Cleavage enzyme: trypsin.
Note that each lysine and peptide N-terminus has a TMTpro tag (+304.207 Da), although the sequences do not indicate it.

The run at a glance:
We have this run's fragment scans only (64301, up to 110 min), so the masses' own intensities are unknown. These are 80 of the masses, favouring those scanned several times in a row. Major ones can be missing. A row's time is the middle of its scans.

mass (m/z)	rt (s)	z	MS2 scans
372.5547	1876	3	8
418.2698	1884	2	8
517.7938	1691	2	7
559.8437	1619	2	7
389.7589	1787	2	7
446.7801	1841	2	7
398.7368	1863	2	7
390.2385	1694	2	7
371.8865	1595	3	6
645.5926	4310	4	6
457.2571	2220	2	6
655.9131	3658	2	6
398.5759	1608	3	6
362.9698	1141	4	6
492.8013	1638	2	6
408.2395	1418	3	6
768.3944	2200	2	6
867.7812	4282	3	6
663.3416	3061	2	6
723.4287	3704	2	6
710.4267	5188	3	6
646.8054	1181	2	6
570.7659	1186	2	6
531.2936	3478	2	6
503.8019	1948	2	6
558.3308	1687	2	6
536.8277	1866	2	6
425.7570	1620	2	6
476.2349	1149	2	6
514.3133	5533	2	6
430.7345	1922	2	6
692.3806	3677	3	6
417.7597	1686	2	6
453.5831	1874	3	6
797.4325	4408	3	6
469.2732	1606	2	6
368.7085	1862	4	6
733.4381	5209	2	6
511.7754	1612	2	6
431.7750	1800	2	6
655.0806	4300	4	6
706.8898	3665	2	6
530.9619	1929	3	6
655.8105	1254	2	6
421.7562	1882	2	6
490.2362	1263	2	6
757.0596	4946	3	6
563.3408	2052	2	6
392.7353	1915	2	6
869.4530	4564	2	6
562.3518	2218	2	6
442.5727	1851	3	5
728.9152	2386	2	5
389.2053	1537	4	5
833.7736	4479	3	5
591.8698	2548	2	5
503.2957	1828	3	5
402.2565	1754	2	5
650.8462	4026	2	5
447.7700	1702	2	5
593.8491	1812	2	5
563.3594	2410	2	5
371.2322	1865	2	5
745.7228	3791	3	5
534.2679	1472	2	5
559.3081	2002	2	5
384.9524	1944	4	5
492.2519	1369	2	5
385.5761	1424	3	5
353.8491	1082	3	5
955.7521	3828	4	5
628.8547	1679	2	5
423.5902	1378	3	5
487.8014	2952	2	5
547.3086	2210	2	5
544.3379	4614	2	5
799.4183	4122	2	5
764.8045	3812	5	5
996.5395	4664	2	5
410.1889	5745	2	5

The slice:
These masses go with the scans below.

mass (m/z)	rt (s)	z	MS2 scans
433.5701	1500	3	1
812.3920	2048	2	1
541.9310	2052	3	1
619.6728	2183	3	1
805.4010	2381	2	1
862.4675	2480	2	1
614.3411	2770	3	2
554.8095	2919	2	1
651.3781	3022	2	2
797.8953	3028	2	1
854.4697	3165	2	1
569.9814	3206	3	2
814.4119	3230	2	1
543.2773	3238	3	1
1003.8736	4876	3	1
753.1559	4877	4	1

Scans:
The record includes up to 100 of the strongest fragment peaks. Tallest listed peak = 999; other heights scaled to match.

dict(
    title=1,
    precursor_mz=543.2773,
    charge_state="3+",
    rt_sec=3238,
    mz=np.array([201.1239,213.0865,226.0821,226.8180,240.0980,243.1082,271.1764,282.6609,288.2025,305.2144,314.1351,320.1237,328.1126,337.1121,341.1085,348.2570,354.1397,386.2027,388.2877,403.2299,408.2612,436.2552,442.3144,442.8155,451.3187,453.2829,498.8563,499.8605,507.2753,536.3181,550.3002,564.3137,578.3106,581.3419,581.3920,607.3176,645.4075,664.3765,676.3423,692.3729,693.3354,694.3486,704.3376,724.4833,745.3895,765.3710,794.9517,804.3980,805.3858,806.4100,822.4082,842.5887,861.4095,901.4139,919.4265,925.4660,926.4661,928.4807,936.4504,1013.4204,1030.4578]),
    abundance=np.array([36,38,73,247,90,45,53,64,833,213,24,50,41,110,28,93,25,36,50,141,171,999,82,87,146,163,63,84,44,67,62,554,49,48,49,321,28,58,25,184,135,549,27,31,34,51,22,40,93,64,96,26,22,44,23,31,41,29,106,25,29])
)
Best match: MQQNQSGFDLR
ID confidence: high
Other contenders: none in contention
Annotation: 436.2552 = b1 | 288.2025 = y2 | 564.3137 = b2 | 694.3486 = y6 | 607.3176 = y5 | 305.2144 = whole tag | 692.3729 = b3 | 408.2612 = a1 | 403.2299 = y3 | 936.4504 = y8 | 822.4082 = y7 | 805.3858 = y7-NH3 | 536.3181 = a2 | 806.4100 = b4 | 550.3002 = y4 | 664.3765 = a3 | 271.1764 = y2-NH3 | 320.1237 = GFD internal | 243.1082 = QN internal | 804.3980 = y7-H2O | 386.2027 = y3-NH3 | 676.3423 = y6-H2O | 919.4265 = y8-NH3

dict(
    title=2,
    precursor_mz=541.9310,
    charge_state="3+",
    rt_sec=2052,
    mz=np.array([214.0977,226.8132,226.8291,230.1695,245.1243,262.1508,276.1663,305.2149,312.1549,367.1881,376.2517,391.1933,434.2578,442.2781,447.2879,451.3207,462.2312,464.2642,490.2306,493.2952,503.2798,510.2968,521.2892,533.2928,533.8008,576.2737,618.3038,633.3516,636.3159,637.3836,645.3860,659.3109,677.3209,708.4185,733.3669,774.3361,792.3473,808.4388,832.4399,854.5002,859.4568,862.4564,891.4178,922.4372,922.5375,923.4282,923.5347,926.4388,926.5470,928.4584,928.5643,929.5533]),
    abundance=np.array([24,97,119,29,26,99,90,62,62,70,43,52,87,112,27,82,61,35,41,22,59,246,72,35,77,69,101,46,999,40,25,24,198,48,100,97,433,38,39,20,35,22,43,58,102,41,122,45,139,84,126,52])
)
Best match: ESDPVDTNAESR
ID confidence: high
Other contenders: none in contention
Annotation: 636.3159 = b3 | 792.3473 = y7 | 677.3209 = y6 | 618.3038 = b3-H2O | 733.3669 = b4 | 262.1508 = y2 | 774.3361 = y7-H2O | 434.2578 = b1 | 521.2892 = b2 | 576.2737 = y5 | 312.1549 = DPV internal | 305.2149 = whole tag | 462.2312 = y4 | 503.2798 = b2-H2O | 391.1933 = y3 | 891.4178 = y8 | 832.4399 = b5 | 245.1243 = y2-NH3 | 659.3109 = y6-H2O | 493.2952 = a2

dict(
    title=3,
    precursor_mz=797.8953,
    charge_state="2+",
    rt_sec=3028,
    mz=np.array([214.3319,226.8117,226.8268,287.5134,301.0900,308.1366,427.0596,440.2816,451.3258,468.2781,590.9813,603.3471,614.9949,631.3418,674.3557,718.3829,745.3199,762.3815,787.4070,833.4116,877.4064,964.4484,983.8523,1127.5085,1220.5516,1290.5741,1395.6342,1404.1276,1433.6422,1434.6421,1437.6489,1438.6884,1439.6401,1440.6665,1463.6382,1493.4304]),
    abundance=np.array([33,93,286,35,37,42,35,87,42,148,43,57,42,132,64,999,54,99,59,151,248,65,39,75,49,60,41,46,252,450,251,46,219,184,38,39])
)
Best match: YYMN(deam)TQNVTR
ID confidence: high
Other contenders: none in contention
Annotation: 718.3829 = y6 | 877.4064 = b4 | 833.4116 = y7 | 468.2781 = b1 | 631.3418 = b2 | 762.3815 = b3 | 440.2816 = a1 | 1127.5085 = y9 | 964.4484 = y8 | 603.3471 = a2 | 1220.5516 = b7

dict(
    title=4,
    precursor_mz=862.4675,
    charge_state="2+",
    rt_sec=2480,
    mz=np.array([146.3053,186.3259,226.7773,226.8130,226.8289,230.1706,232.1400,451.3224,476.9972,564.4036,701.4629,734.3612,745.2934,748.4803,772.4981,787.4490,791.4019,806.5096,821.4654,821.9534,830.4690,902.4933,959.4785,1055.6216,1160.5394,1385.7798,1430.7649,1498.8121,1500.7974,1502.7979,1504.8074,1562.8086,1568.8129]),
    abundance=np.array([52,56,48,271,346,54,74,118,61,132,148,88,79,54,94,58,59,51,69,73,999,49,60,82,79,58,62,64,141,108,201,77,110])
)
Best match: NADEM(ox)AAHLK
ID confidence: high
Other contenders: none in contention
Annotation: 830.4690 = parent-CH4SO++ | 701.4629 = y3 | 564.4036 = y2 | 451.3224 = y1 | 772.4981 = y4 | 734.3612 = b4 | 1055.6216 = y7-CH4SO | 1160.5394 = b8 | 959.4785 = b7-CH4SO

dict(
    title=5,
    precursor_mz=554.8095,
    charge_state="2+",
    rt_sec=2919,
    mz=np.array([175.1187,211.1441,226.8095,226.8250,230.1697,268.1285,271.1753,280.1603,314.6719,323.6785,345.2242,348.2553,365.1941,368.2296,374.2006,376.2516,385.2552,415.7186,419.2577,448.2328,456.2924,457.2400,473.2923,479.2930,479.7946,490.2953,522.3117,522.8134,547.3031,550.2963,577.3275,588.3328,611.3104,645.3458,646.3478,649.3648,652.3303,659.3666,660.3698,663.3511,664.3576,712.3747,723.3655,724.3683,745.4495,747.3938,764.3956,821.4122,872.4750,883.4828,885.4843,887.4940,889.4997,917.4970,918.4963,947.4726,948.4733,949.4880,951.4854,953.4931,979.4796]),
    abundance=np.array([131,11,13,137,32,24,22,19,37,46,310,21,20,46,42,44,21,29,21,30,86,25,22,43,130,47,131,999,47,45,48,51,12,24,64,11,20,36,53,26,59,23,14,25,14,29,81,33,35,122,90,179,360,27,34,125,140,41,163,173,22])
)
Best match: NMVDGIR
ID confidence: fairly high
Other contenders: none in contention
Annotation: 345.2242 = y3 | 175.1187 = y1 | 764.3956 = b4 | 550.2963 = b2 | 821.4122 = b5 | 271.1753 = y2-NH3 | 419.2577 = b1 | 280.1603 = y5++ | 649.3648 = b3

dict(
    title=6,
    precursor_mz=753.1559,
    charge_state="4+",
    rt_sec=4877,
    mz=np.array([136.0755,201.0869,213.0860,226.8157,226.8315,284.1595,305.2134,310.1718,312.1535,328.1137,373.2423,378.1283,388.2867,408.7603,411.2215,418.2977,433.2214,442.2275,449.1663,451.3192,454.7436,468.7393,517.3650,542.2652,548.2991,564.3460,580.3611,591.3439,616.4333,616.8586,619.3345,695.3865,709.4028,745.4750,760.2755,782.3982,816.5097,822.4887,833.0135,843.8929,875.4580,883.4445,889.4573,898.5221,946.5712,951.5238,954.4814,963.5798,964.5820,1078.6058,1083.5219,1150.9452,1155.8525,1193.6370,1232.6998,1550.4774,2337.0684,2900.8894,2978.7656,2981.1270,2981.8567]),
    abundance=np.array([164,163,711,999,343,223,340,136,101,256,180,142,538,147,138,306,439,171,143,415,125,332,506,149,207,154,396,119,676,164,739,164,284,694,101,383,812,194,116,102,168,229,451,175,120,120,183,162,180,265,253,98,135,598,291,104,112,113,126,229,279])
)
Best match: ENAYTAEMMKPALELEEK
ID confidence: high
Other contenders: none in contention
Annotation: 619.3345 = b3 | 889.4573 = b10++ | 451.3192 = y1 | 580.3611 = y2 | 782.3982 = b4 | 305.2134 = whole tag | 1232.6998 = y8 | 709.4028 = y3 | 1083.5219 = b7 | 883.4445 = b5 | 548.2991 = b2 | 822.4887 = y4 | 954.4814 = b6 | 898.5221 = y10++ | 136.0755 = Y immonium | 616.8586 = y8++ | 695.3865 = MMK internal | 411.2215 = PALE internal | 951.5238 = y5 | 591.3439 = a3 | 833.0135 = y9++

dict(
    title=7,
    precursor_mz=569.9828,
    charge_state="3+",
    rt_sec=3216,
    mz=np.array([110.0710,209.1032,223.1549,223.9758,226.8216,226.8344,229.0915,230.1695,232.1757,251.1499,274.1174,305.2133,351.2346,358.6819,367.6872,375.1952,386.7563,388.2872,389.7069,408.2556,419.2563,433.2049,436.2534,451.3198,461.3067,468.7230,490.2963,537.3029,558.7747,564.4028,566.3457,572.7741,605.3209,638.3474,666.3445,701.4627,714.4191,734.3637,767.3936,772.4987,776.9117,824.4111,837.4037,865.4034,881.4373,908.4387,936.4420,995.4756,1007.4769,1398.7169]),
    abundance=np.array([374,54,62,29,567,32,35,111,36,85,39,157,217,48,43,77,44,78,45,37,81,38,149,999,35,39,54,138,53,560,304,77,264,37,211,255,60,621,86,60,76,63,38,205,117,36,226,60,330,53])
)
Relative to scan 4, the neutral mass is about 15.99 Da lighter. Shared peaks include that scan's b4, y1, y2, y3 and y4.
Best match: NADEMAAHLK
ID confidence: high
Other contenders: none in contention
Annotation: 451.3198 = y1 | 734.3637 = b4 | 564.4028 = y2 | 110.0710 = H immonium | 1007.4769 = b7 | 605.3209 = b3 | 701.4627 = y3 | 936.4420 = b6 | 351.2346 = y3++ | 865.4034 = b5 | 305.2133 = whole tag | 251.1499 = HL internal | 419.2563 = b1 | 572.7741 = b8++ | 223.1549 = HL-CO internal | 772.4987 = y4 | 209.1032 = AH internal | 490.2963 = b2 | 386.7563 = y4++ | 837.4037 = a5

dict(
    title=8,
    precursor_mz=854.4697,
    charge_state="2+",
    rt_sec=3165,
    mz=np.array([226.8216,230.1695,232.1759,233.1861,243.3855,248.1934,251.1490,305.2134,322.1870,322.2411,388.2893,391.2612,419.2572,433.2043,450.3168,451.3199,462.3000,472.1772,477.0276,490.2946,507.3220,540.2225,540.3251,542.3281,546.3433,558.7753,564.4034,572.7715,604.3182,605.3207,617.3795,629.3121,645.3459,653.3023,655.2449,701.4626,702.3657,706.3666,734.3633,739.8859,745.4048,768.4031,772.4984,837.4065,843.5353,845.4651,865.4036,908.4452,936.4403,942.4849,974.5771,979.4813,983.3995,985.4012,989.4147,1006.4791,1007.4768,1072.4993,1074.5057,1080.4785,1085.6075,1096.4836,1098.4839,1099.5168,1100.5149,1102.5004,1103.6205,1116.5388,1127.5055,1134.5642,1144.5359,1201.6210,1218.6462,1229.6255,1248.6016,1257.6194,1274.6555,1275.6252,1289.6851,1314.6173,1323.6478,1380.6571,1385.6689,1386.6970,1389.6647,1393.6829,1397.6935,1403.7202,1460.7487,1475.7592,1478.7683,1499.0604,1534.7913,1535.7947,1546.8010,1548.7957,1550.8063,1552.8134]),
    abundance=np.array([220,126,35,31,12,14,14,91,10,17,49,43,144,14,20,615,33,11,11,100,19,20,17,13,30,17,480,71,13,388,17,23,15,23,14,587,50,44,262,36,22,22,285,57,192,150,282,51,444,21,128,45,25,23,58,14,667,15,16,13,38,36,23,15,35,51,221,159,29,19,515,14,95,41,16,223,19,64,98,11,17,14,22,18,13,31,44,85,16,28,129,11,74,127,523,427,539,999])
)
Same neutral mass as scan 7, in a different charge state. Shared peaks include that scan's b5, b6, b7, b8++, y1, y2, y3 and y4.
Best match: NADEMAAHLK
ID confidence: high
Other contenders: none in contention
Annotation: 1007.4768 = b7 | 451.3199 = y1 | 701.4626 = y3 | 1144.5359 = b8 | 564.4034 = y2 | 936.4403 = b6 | 605.3207 = b3 | 772.4984 = y4 | 865.4036 = b5 | 734.3633 = b4 | 1257.6194 = b9 | 1103.6205 = y7 | 843.5353 = y5 | 1116.5388 = a8 | 845.4651 = parent-H2O++ | 419.2572 = b1 | 974.5771 = y6 | 490.2946 = b2 | 1289.6851 = y9 | 1218.6462 = y8 | 305.2134 = whole tag | 572.7715 = b8++ | 837.4065 = a5 | 908.4452 = a6 | 979.4813 = a7 | 706.3666 = a4 | 391.2612 = a1 | 1229.6255 = a9 | 1085.6075 = y7-H2O | 462.3000 = a2 | 1127.5055 = b8-NH3 | 629.3121 = b9++ | 645.3459 = y9++ | 251.1490 = HL internal | 1201.6210 = y8-NH3 | 322.1870 = AHL internal

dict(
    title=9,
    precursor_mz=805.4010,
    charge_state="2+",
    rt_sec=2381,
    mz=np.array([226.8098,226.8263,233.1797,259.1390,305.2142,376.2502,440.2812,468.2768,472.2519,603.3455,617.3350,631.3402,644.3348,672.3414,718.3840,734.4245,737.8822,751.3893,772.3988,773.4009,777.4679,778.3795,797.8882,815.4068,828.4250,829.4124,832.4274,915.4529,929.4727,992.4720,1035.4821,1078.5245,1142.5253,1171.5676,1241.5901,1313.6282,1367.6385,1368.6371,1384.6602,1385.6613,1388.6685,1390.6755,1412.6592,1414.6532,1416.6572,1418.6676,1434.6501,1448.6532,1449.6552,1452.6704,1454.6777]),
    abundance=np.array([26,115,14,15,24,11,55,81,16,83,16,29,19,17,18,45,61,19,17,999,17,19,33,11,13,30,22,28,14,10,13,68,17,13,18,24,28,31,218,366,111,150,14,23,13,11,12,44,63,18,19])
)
Against scan 3, this peptide measures about 15.01 Da heavier. Recurring here: that scan's b1, b2 and y6. Shifted by that mass: that scan's y9 to 1142.5253.
Best match: YYM(ox)NTQNVTR
ID confidence: fairly high
Other contenders: none in contention
Annotation: 773.4009 = parent-CH4SO++ | 603.3455 = a2 | 468.2768 = b1 | 1078.5245 = y9-CH4SO | 440.2812 = a1 | 631.3402 = b2 | 305.2142 = whole tag | 832.4274 = y7 | 778.3795 = b3 | 718.3840 = y6 | 1142.5253 = y9 | 617.3350 = y5 | 472.2519 = y4-NH3 | 259.1390 = y2-NH3 | 929.4727 = b5-CH4SO | 828.4250 = b4-CH4SO | 1171.5676 = b7-CH4SO | 1418.6676 = b9-NH3 | 815.4068 = y7-NH3

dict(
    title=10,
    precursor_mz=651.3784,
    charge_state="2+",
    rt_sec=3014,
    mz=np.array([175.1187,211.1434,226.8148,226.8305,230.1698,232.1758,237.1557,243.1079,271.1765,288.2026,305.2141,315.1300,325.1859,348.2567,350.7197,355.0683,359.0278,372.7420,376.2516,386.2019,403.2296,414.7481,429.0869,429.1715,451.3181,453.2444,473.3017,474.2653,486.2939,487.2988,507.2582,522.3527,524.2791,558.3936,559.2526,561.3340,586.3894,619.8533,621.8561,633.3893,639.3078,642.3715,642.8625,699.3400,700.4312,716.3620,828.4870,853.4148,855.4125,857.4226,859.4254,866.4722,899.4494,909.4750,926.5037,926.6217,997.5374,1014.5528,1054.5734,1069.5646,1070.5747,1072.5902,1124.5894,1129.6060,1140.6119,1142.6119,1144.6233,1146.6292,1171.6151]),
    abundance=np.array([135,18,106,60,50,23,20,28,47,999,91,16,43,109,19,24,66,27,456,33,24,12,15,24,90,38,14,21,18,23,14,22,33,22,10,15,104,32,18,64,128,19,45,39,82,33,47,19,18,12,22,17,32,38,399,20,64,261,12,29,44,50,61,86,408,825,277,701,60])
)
Best match: APLNQADLR
ID confidence: high
Other contenders: none in contention
Annotation: 288.2026 = y2 | 376.2516 = b1 | 926.5037 = y8 | 1014.5528 = b7 | 175.1187 = y1 | 639.3078 = PLNQAD internal | 348.2567 = a1 | 586.3894 = b3 | 305.2141 = whole tag | 700.4312 = b4 | 271.1765 = y2-NH3 | 828.4870 = b5 | 642.8625 = parent-NH3++ | 325.1859 = PLN internal | 699.3400 = y6-NH3 | 453.2444 = PLNQ internal | 909.4750 = y8-NH3 | 716.3620 = y6 | 386.2019 = y3-NH3 | 524.2791 = PLNQA internal | 243.1079 = NQ internal | 429.1715 = NQAD internal | 403.2296 = y3 | 558.3936 = a3 | 474.2653 = y4 | 642.3715 = parent-H2O++ | 211.1434 = PL internal | 315.1300 = QAD internal | 473.3017 = b2

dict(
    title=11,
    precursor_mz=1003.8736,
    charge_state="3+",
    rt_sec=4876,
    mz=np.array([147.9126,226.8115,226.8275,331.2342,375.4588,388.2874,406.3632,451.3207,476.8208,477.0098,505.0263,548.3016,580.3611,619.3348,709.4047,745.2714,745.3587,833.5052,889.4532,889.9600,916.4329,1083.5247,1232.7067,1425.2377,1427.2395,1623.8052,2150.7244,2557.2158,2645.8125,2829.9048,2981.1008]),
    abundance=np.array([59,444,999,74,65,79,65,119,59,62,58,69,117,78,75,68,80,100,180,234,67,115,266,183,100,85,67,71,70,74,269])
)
Same neutral mass as scan 6, at another charge and at about the same time. The peaks in common include that scan's b2, b3, b7, b10++, y1, y2, y3 and y8.
Best match: ENAYTAEMMKPALELEEK
ID confidence: fairly high
Other contenders: none in contention
Annotation: 1232.7067 = y8 | 889.9600 = b10++ 13C | 889.4532 = b10++ | 451.3207 = y1 | 580.3611 = y2 | 1083.5247 = b7 | 619.3348 = b3 | 709.4047 = y3 | 548.3016 = b2

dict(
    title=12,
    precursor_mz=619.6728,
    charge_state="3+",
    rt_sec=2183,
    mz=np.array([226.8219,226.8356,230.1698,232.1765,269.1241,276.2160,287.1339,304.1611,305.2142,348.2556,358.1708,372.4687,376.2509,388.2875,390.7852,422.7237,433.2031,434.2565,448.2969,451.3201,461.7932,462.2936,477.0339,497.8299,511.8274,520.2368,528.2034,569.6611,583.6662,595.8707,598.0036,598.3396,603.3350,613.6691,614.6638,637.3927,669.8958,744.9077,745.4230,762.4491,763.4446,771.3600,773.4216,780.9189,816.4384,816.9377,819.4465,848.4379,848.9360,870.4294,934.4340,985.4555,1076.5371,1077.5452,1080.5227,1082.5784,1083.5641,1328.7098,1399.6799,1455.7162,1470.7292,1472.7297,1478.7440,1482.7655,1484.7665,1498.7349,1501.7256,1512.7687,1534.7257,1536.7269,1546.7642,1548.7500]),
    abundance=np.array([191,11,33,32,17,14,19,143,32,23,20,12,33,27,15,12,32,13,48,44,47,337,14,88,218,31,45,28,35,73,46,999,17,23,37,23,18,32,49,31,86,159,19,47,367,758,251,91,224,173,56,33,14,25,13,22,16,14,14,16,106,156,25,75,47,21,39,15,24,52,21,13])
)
Best match: AKDVPAM(ox)SEER
ID confidence: high
Other contenders: none in contention
Annotation: 598.3396 = parent-CH4SO+++ | 462.2936 = b3++ | 511.8274 = b4++ | 870.4294 = y8-CH4SO | 771.3600 = y7-CH4SO | 304.1611 = y2 | 595.8707 = b6++ | 934.4340 = y8 | 376.2509 = b1 | 985.4555 = y9-CH4SO | 305.2142 = whole tag | 433.2031 = y3 | 520.2368 = y4 | 613.6691 = parent-H2O+++ | 348.2556 = a1 | 287.1339 = y2-NH3

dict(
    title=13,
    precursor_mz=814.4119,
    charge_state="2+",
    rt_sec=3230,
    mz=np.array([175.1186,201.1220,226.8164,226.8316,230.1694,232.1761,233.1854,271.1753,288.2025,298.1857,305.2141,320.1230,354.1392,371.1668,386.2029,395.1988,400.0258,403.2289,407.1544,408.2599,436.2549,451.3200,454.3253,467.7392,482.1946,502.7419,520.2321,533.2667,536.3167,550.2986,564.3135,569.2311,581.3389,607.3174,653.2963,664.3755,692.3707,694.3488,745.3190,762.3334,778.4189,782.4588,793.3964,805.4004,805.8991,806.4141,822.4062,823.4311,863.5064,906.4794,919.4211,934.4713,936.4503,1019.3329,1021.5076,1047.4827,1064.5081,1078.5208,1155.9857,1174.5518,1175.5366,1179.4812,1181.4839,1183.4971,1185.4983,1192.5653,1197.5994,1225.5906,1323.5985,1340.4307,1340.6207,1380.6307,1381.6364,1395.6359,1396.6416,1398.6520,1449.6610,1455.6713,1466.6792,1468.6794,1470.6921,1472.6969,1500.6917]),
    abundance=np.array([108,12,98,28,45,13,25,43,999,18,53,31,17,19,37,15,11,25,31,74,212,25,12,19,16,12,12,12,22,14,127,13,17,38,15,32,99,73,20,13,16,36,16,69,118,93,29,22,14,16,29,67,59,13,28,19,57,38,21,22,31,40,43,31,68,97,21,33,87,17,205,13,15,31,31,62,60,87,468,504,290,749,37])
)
Same neutral mass as scan 1, in a different charge state and at about the same time. The peaks in common include that scan's b4, y2, y3, y4, y5, y6, y7 and y8.
Best match: MQQNQSGFDLR
ID confidence: high
Other contenders: none in contention
Annotation: 288.2025 = y2 | 436.2549 = b1 | 1340.6207 = b9 | 564.3135 = b2 | 805.8991 = parent-NH3++ | 175.1186 = y1 | 692.3707 = b3 | 1192.5653 = y10 | 806.4141 = b4 | 1323.5985 = b9-NH3 | 408.2599 = a1 | 694.3488 = y6 | 805.4004 = parent-H2O++ | 934.4713 = b5 | 936.4503 = y8 | 1064.5081 = y9 | 305.2141 = whole tag | 271.1753 = y2-NH3 | 607.3174 = y5 | 1078.5208 = b7 | 386.2029 = y3-NH3 | 1225.5906 = b8 | 664.3755 = a3 | 407.1544 = SGFD internal | 1175.5366 = y10-NH3 | 320.1230 = GFD internal | 822.4062 = y7 | 919.4211 = y8-NH3 | 1021.5076 = b6 | 403.2289 = y3 | 1174.5518 = y10-H2O | 536.3167 = a2 | 1197.5994 = a8 | 371.1668 = QQN internal | 1047.4827 = y9-NH3 | 778.4189 = a4 | 906.4794 = a5 | 550.2986 = y4 | 533.2667 = y4-NH3

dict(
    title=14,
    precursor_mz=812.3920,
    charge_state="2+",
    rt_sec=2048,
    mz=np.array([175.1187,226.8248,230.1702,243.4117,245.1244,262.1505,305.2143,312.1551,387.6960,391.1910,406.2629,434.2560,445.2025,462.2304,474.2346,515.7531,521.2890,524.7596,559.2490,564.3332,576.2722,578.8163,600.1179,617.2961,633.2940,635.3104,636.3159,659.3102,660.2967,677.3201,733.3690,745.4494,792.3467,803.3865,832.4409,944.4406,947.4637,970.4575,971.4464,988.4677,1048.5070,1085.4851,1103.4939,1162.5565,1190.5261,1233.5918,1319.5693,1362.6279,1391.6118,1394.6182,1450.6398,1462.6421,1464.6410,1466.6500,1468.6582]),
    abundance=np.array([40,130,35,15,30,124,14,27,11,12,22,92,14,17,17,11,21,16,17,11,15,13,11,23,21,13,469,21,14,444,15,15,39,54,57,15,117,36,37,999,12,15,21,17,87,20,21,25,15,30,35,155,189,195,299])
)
Same neutral mass as scan 2, in a different charge state and at about the same time. Recurring here: scan 2's b4, b5, y2, y3, y4, y5, y6 and y7.
Best match: ESDPVDTNAESR
ID confidence: high
Other contenders: none in contention
Annotation: 988.4677 = y9 | 636.3159 = b3 | 677.3201 = y6 | 262.1505 = y2 | 947.4637 = b6 | 434.2560 = b1 | 1190.5261 = y11 | 832.4409 = b5 | 803.3865 = parent-H2O++ | 175.1187 = y1 | 792.3467 = y7 | 971.4464 = y9-NH3 | 970.4575 = y9-H2O | 245.1244 = y2-NH3 | 312.1551 = DPV internal | 1362.6279 = b10 | 406.2629 = a1 | 1103.4939 = y10 | 659.3102 = y6-H2O | 521.2890 = b2 | 1233.5918 = b9 | 462.2304 = y4 | 559.2490 = y5-NH3 | 1162.5565 = b8 | 733.3690 = b4 | 1085.4851 = y10-H2O | 576.2722 = y5 | 305.2143 = whole tag | 445.2025 = y4-NH3 | 660.2967 = y6-NH3 | 1048.5070 = b7 | 391.1910 = y3

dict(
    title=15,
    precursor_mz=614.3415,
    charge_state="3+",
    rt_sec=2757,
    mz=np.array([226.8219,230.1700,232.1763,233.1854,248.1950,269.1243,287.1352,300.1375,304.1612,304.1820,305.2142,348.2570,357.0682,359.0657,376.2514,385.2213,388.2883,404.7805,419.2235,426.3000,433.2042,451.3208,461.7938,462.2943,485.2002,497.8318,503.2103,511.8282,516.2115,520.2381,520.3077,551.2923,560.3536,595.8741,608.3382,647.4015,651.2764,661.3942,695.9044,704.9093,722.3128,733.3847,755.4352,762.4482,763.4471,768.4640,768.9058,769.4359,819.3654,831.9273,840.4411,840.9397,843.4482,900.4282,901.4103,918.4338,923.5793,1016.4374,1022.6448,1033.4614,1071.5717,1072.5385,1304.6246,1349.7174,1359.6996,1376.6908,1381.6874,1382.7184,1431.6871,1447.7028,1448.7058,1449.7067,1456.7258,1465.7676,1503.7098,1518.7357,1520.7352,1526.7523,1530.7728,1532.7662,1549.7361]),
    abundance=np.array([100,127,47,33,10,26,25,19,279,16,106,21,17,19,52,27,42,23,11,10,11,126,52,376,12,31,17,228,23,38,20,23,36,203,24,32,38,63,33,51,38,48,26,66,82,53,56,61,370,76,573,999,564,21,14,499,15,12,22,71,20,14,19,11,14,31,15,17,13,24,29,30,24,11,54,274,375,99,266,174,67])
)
Compared with scan 12, the neutral mass is about 15.99 Da lighter. The peaks in common include scan 12's b1, b3++, b4++, b6++, y2, y3 and y4. Shifted by that mass: scan 12's y8 to 918.4338.
Best match: AKDVPAMSEER
ID confidence: high
Other contenders: none in contention
Annotation: 918.4338 = y8 | 462.2943 = b3++ | 819.3654 = y7 | 304.1612 = y2 | 511.8282 = b4++ | 595.8741 = b6++ | 305.2142 = whole tag | 1033.4614 = y9 | 661.3942 = b7++ | 769.4359 = b9++ | 376.2514 = b1 | 704.9093 = b8++ | 733.3847 = y10++ | 651.2764 = y5 | 722.3128 = y6 | 520.2381 = y4 | 560.3536 = b5++ | 695.9044 = b8-H2O++ | 647.4015 = KDV internal | 287.1352 = y2-NH3 | 608.3382 = parent-H2O+++ | 516.2115 = PAMSE internal | 404.7805 = b2++ | 1022.6448 = b4 | 900.4282 = y8-H2O | 348.2570 = a1 | 300.1375 = PAM internal | 503.2103 = y4-NH3 | 923.5793 = b3 | 901.4103 = y8-NH3 | 1016.4374 = y9-NH3 | 433.2042 = y3 | 1465.7676 = y10

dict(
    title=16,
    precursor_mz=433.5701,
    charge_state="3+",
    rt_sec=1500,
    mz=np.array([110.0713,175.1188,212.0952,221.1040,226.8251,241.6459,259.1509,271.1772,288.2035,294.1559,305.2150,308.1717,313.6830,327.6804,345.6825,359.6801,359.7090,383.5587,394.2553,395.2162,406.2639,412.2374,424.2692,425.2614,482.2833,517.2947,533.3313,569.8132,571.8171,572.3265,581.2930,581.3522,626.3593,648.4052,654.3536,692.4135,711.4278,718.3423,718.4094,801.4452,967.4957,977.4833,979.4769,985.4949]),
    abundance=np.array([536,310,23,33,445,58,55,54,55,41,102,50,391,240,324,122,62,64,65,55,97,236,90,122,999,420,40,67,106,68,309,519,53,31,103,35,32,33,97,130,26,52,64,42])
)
Best match: EM(ox)HVGHLR
ID confidence: high
Other contenders: none in contention
Annotation: 482.2833 = y4 | 110.0713 = H immonium | 581.3522 = y5 | 517.2947 = b2-CH4SO | 175.1188 = y1 | 581.2930 = b2 | 412.2374 = parent-CH4SO+++ | 801.4452 = y7-CH4SO | 425.2614 = y3 | 359.6801 = b3++ | 654.3536 = b3-CH4SO | 305.2150 = whole tag | 406.2639 = a1 | 718.4094 = y6 | 359.7090 = y6++ | 241.6459 = y4++ | 288.2035 = y2 | 271.1772 = y2-NH3 | 308.1717 = GHL internal | 294.1559 = HVG internal

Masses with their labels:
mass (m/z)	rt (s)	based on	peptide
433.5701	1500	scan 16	EM(ox)HVGHLR
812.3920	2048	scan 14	ESDPVDTNAESR
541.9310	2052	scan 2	ESDPVDTNAESR
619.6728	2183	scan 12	AKDVPAM(ox)SEER
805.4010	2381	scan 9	YYM(ox)NTQNVTR
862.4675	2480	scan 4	NADEM(ox)AAHLK
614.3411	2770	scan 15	AKDVPAMSEER
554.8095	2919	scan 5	NMVDGIR
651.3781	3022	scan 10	APLNQADLR
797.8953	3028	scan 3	YYMN(deam)TQNVTR
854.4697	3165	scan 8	NADEMAAHLK
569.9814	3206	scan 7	NADEMAAHLK
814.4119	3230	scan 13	MQQNQSGFDLR
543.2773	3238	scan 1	MQQNQSGFDLR
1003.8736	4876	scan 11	ENAYTAEMMKPALELEEK
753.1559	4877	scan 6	ENAYTAEMMKPALELEEK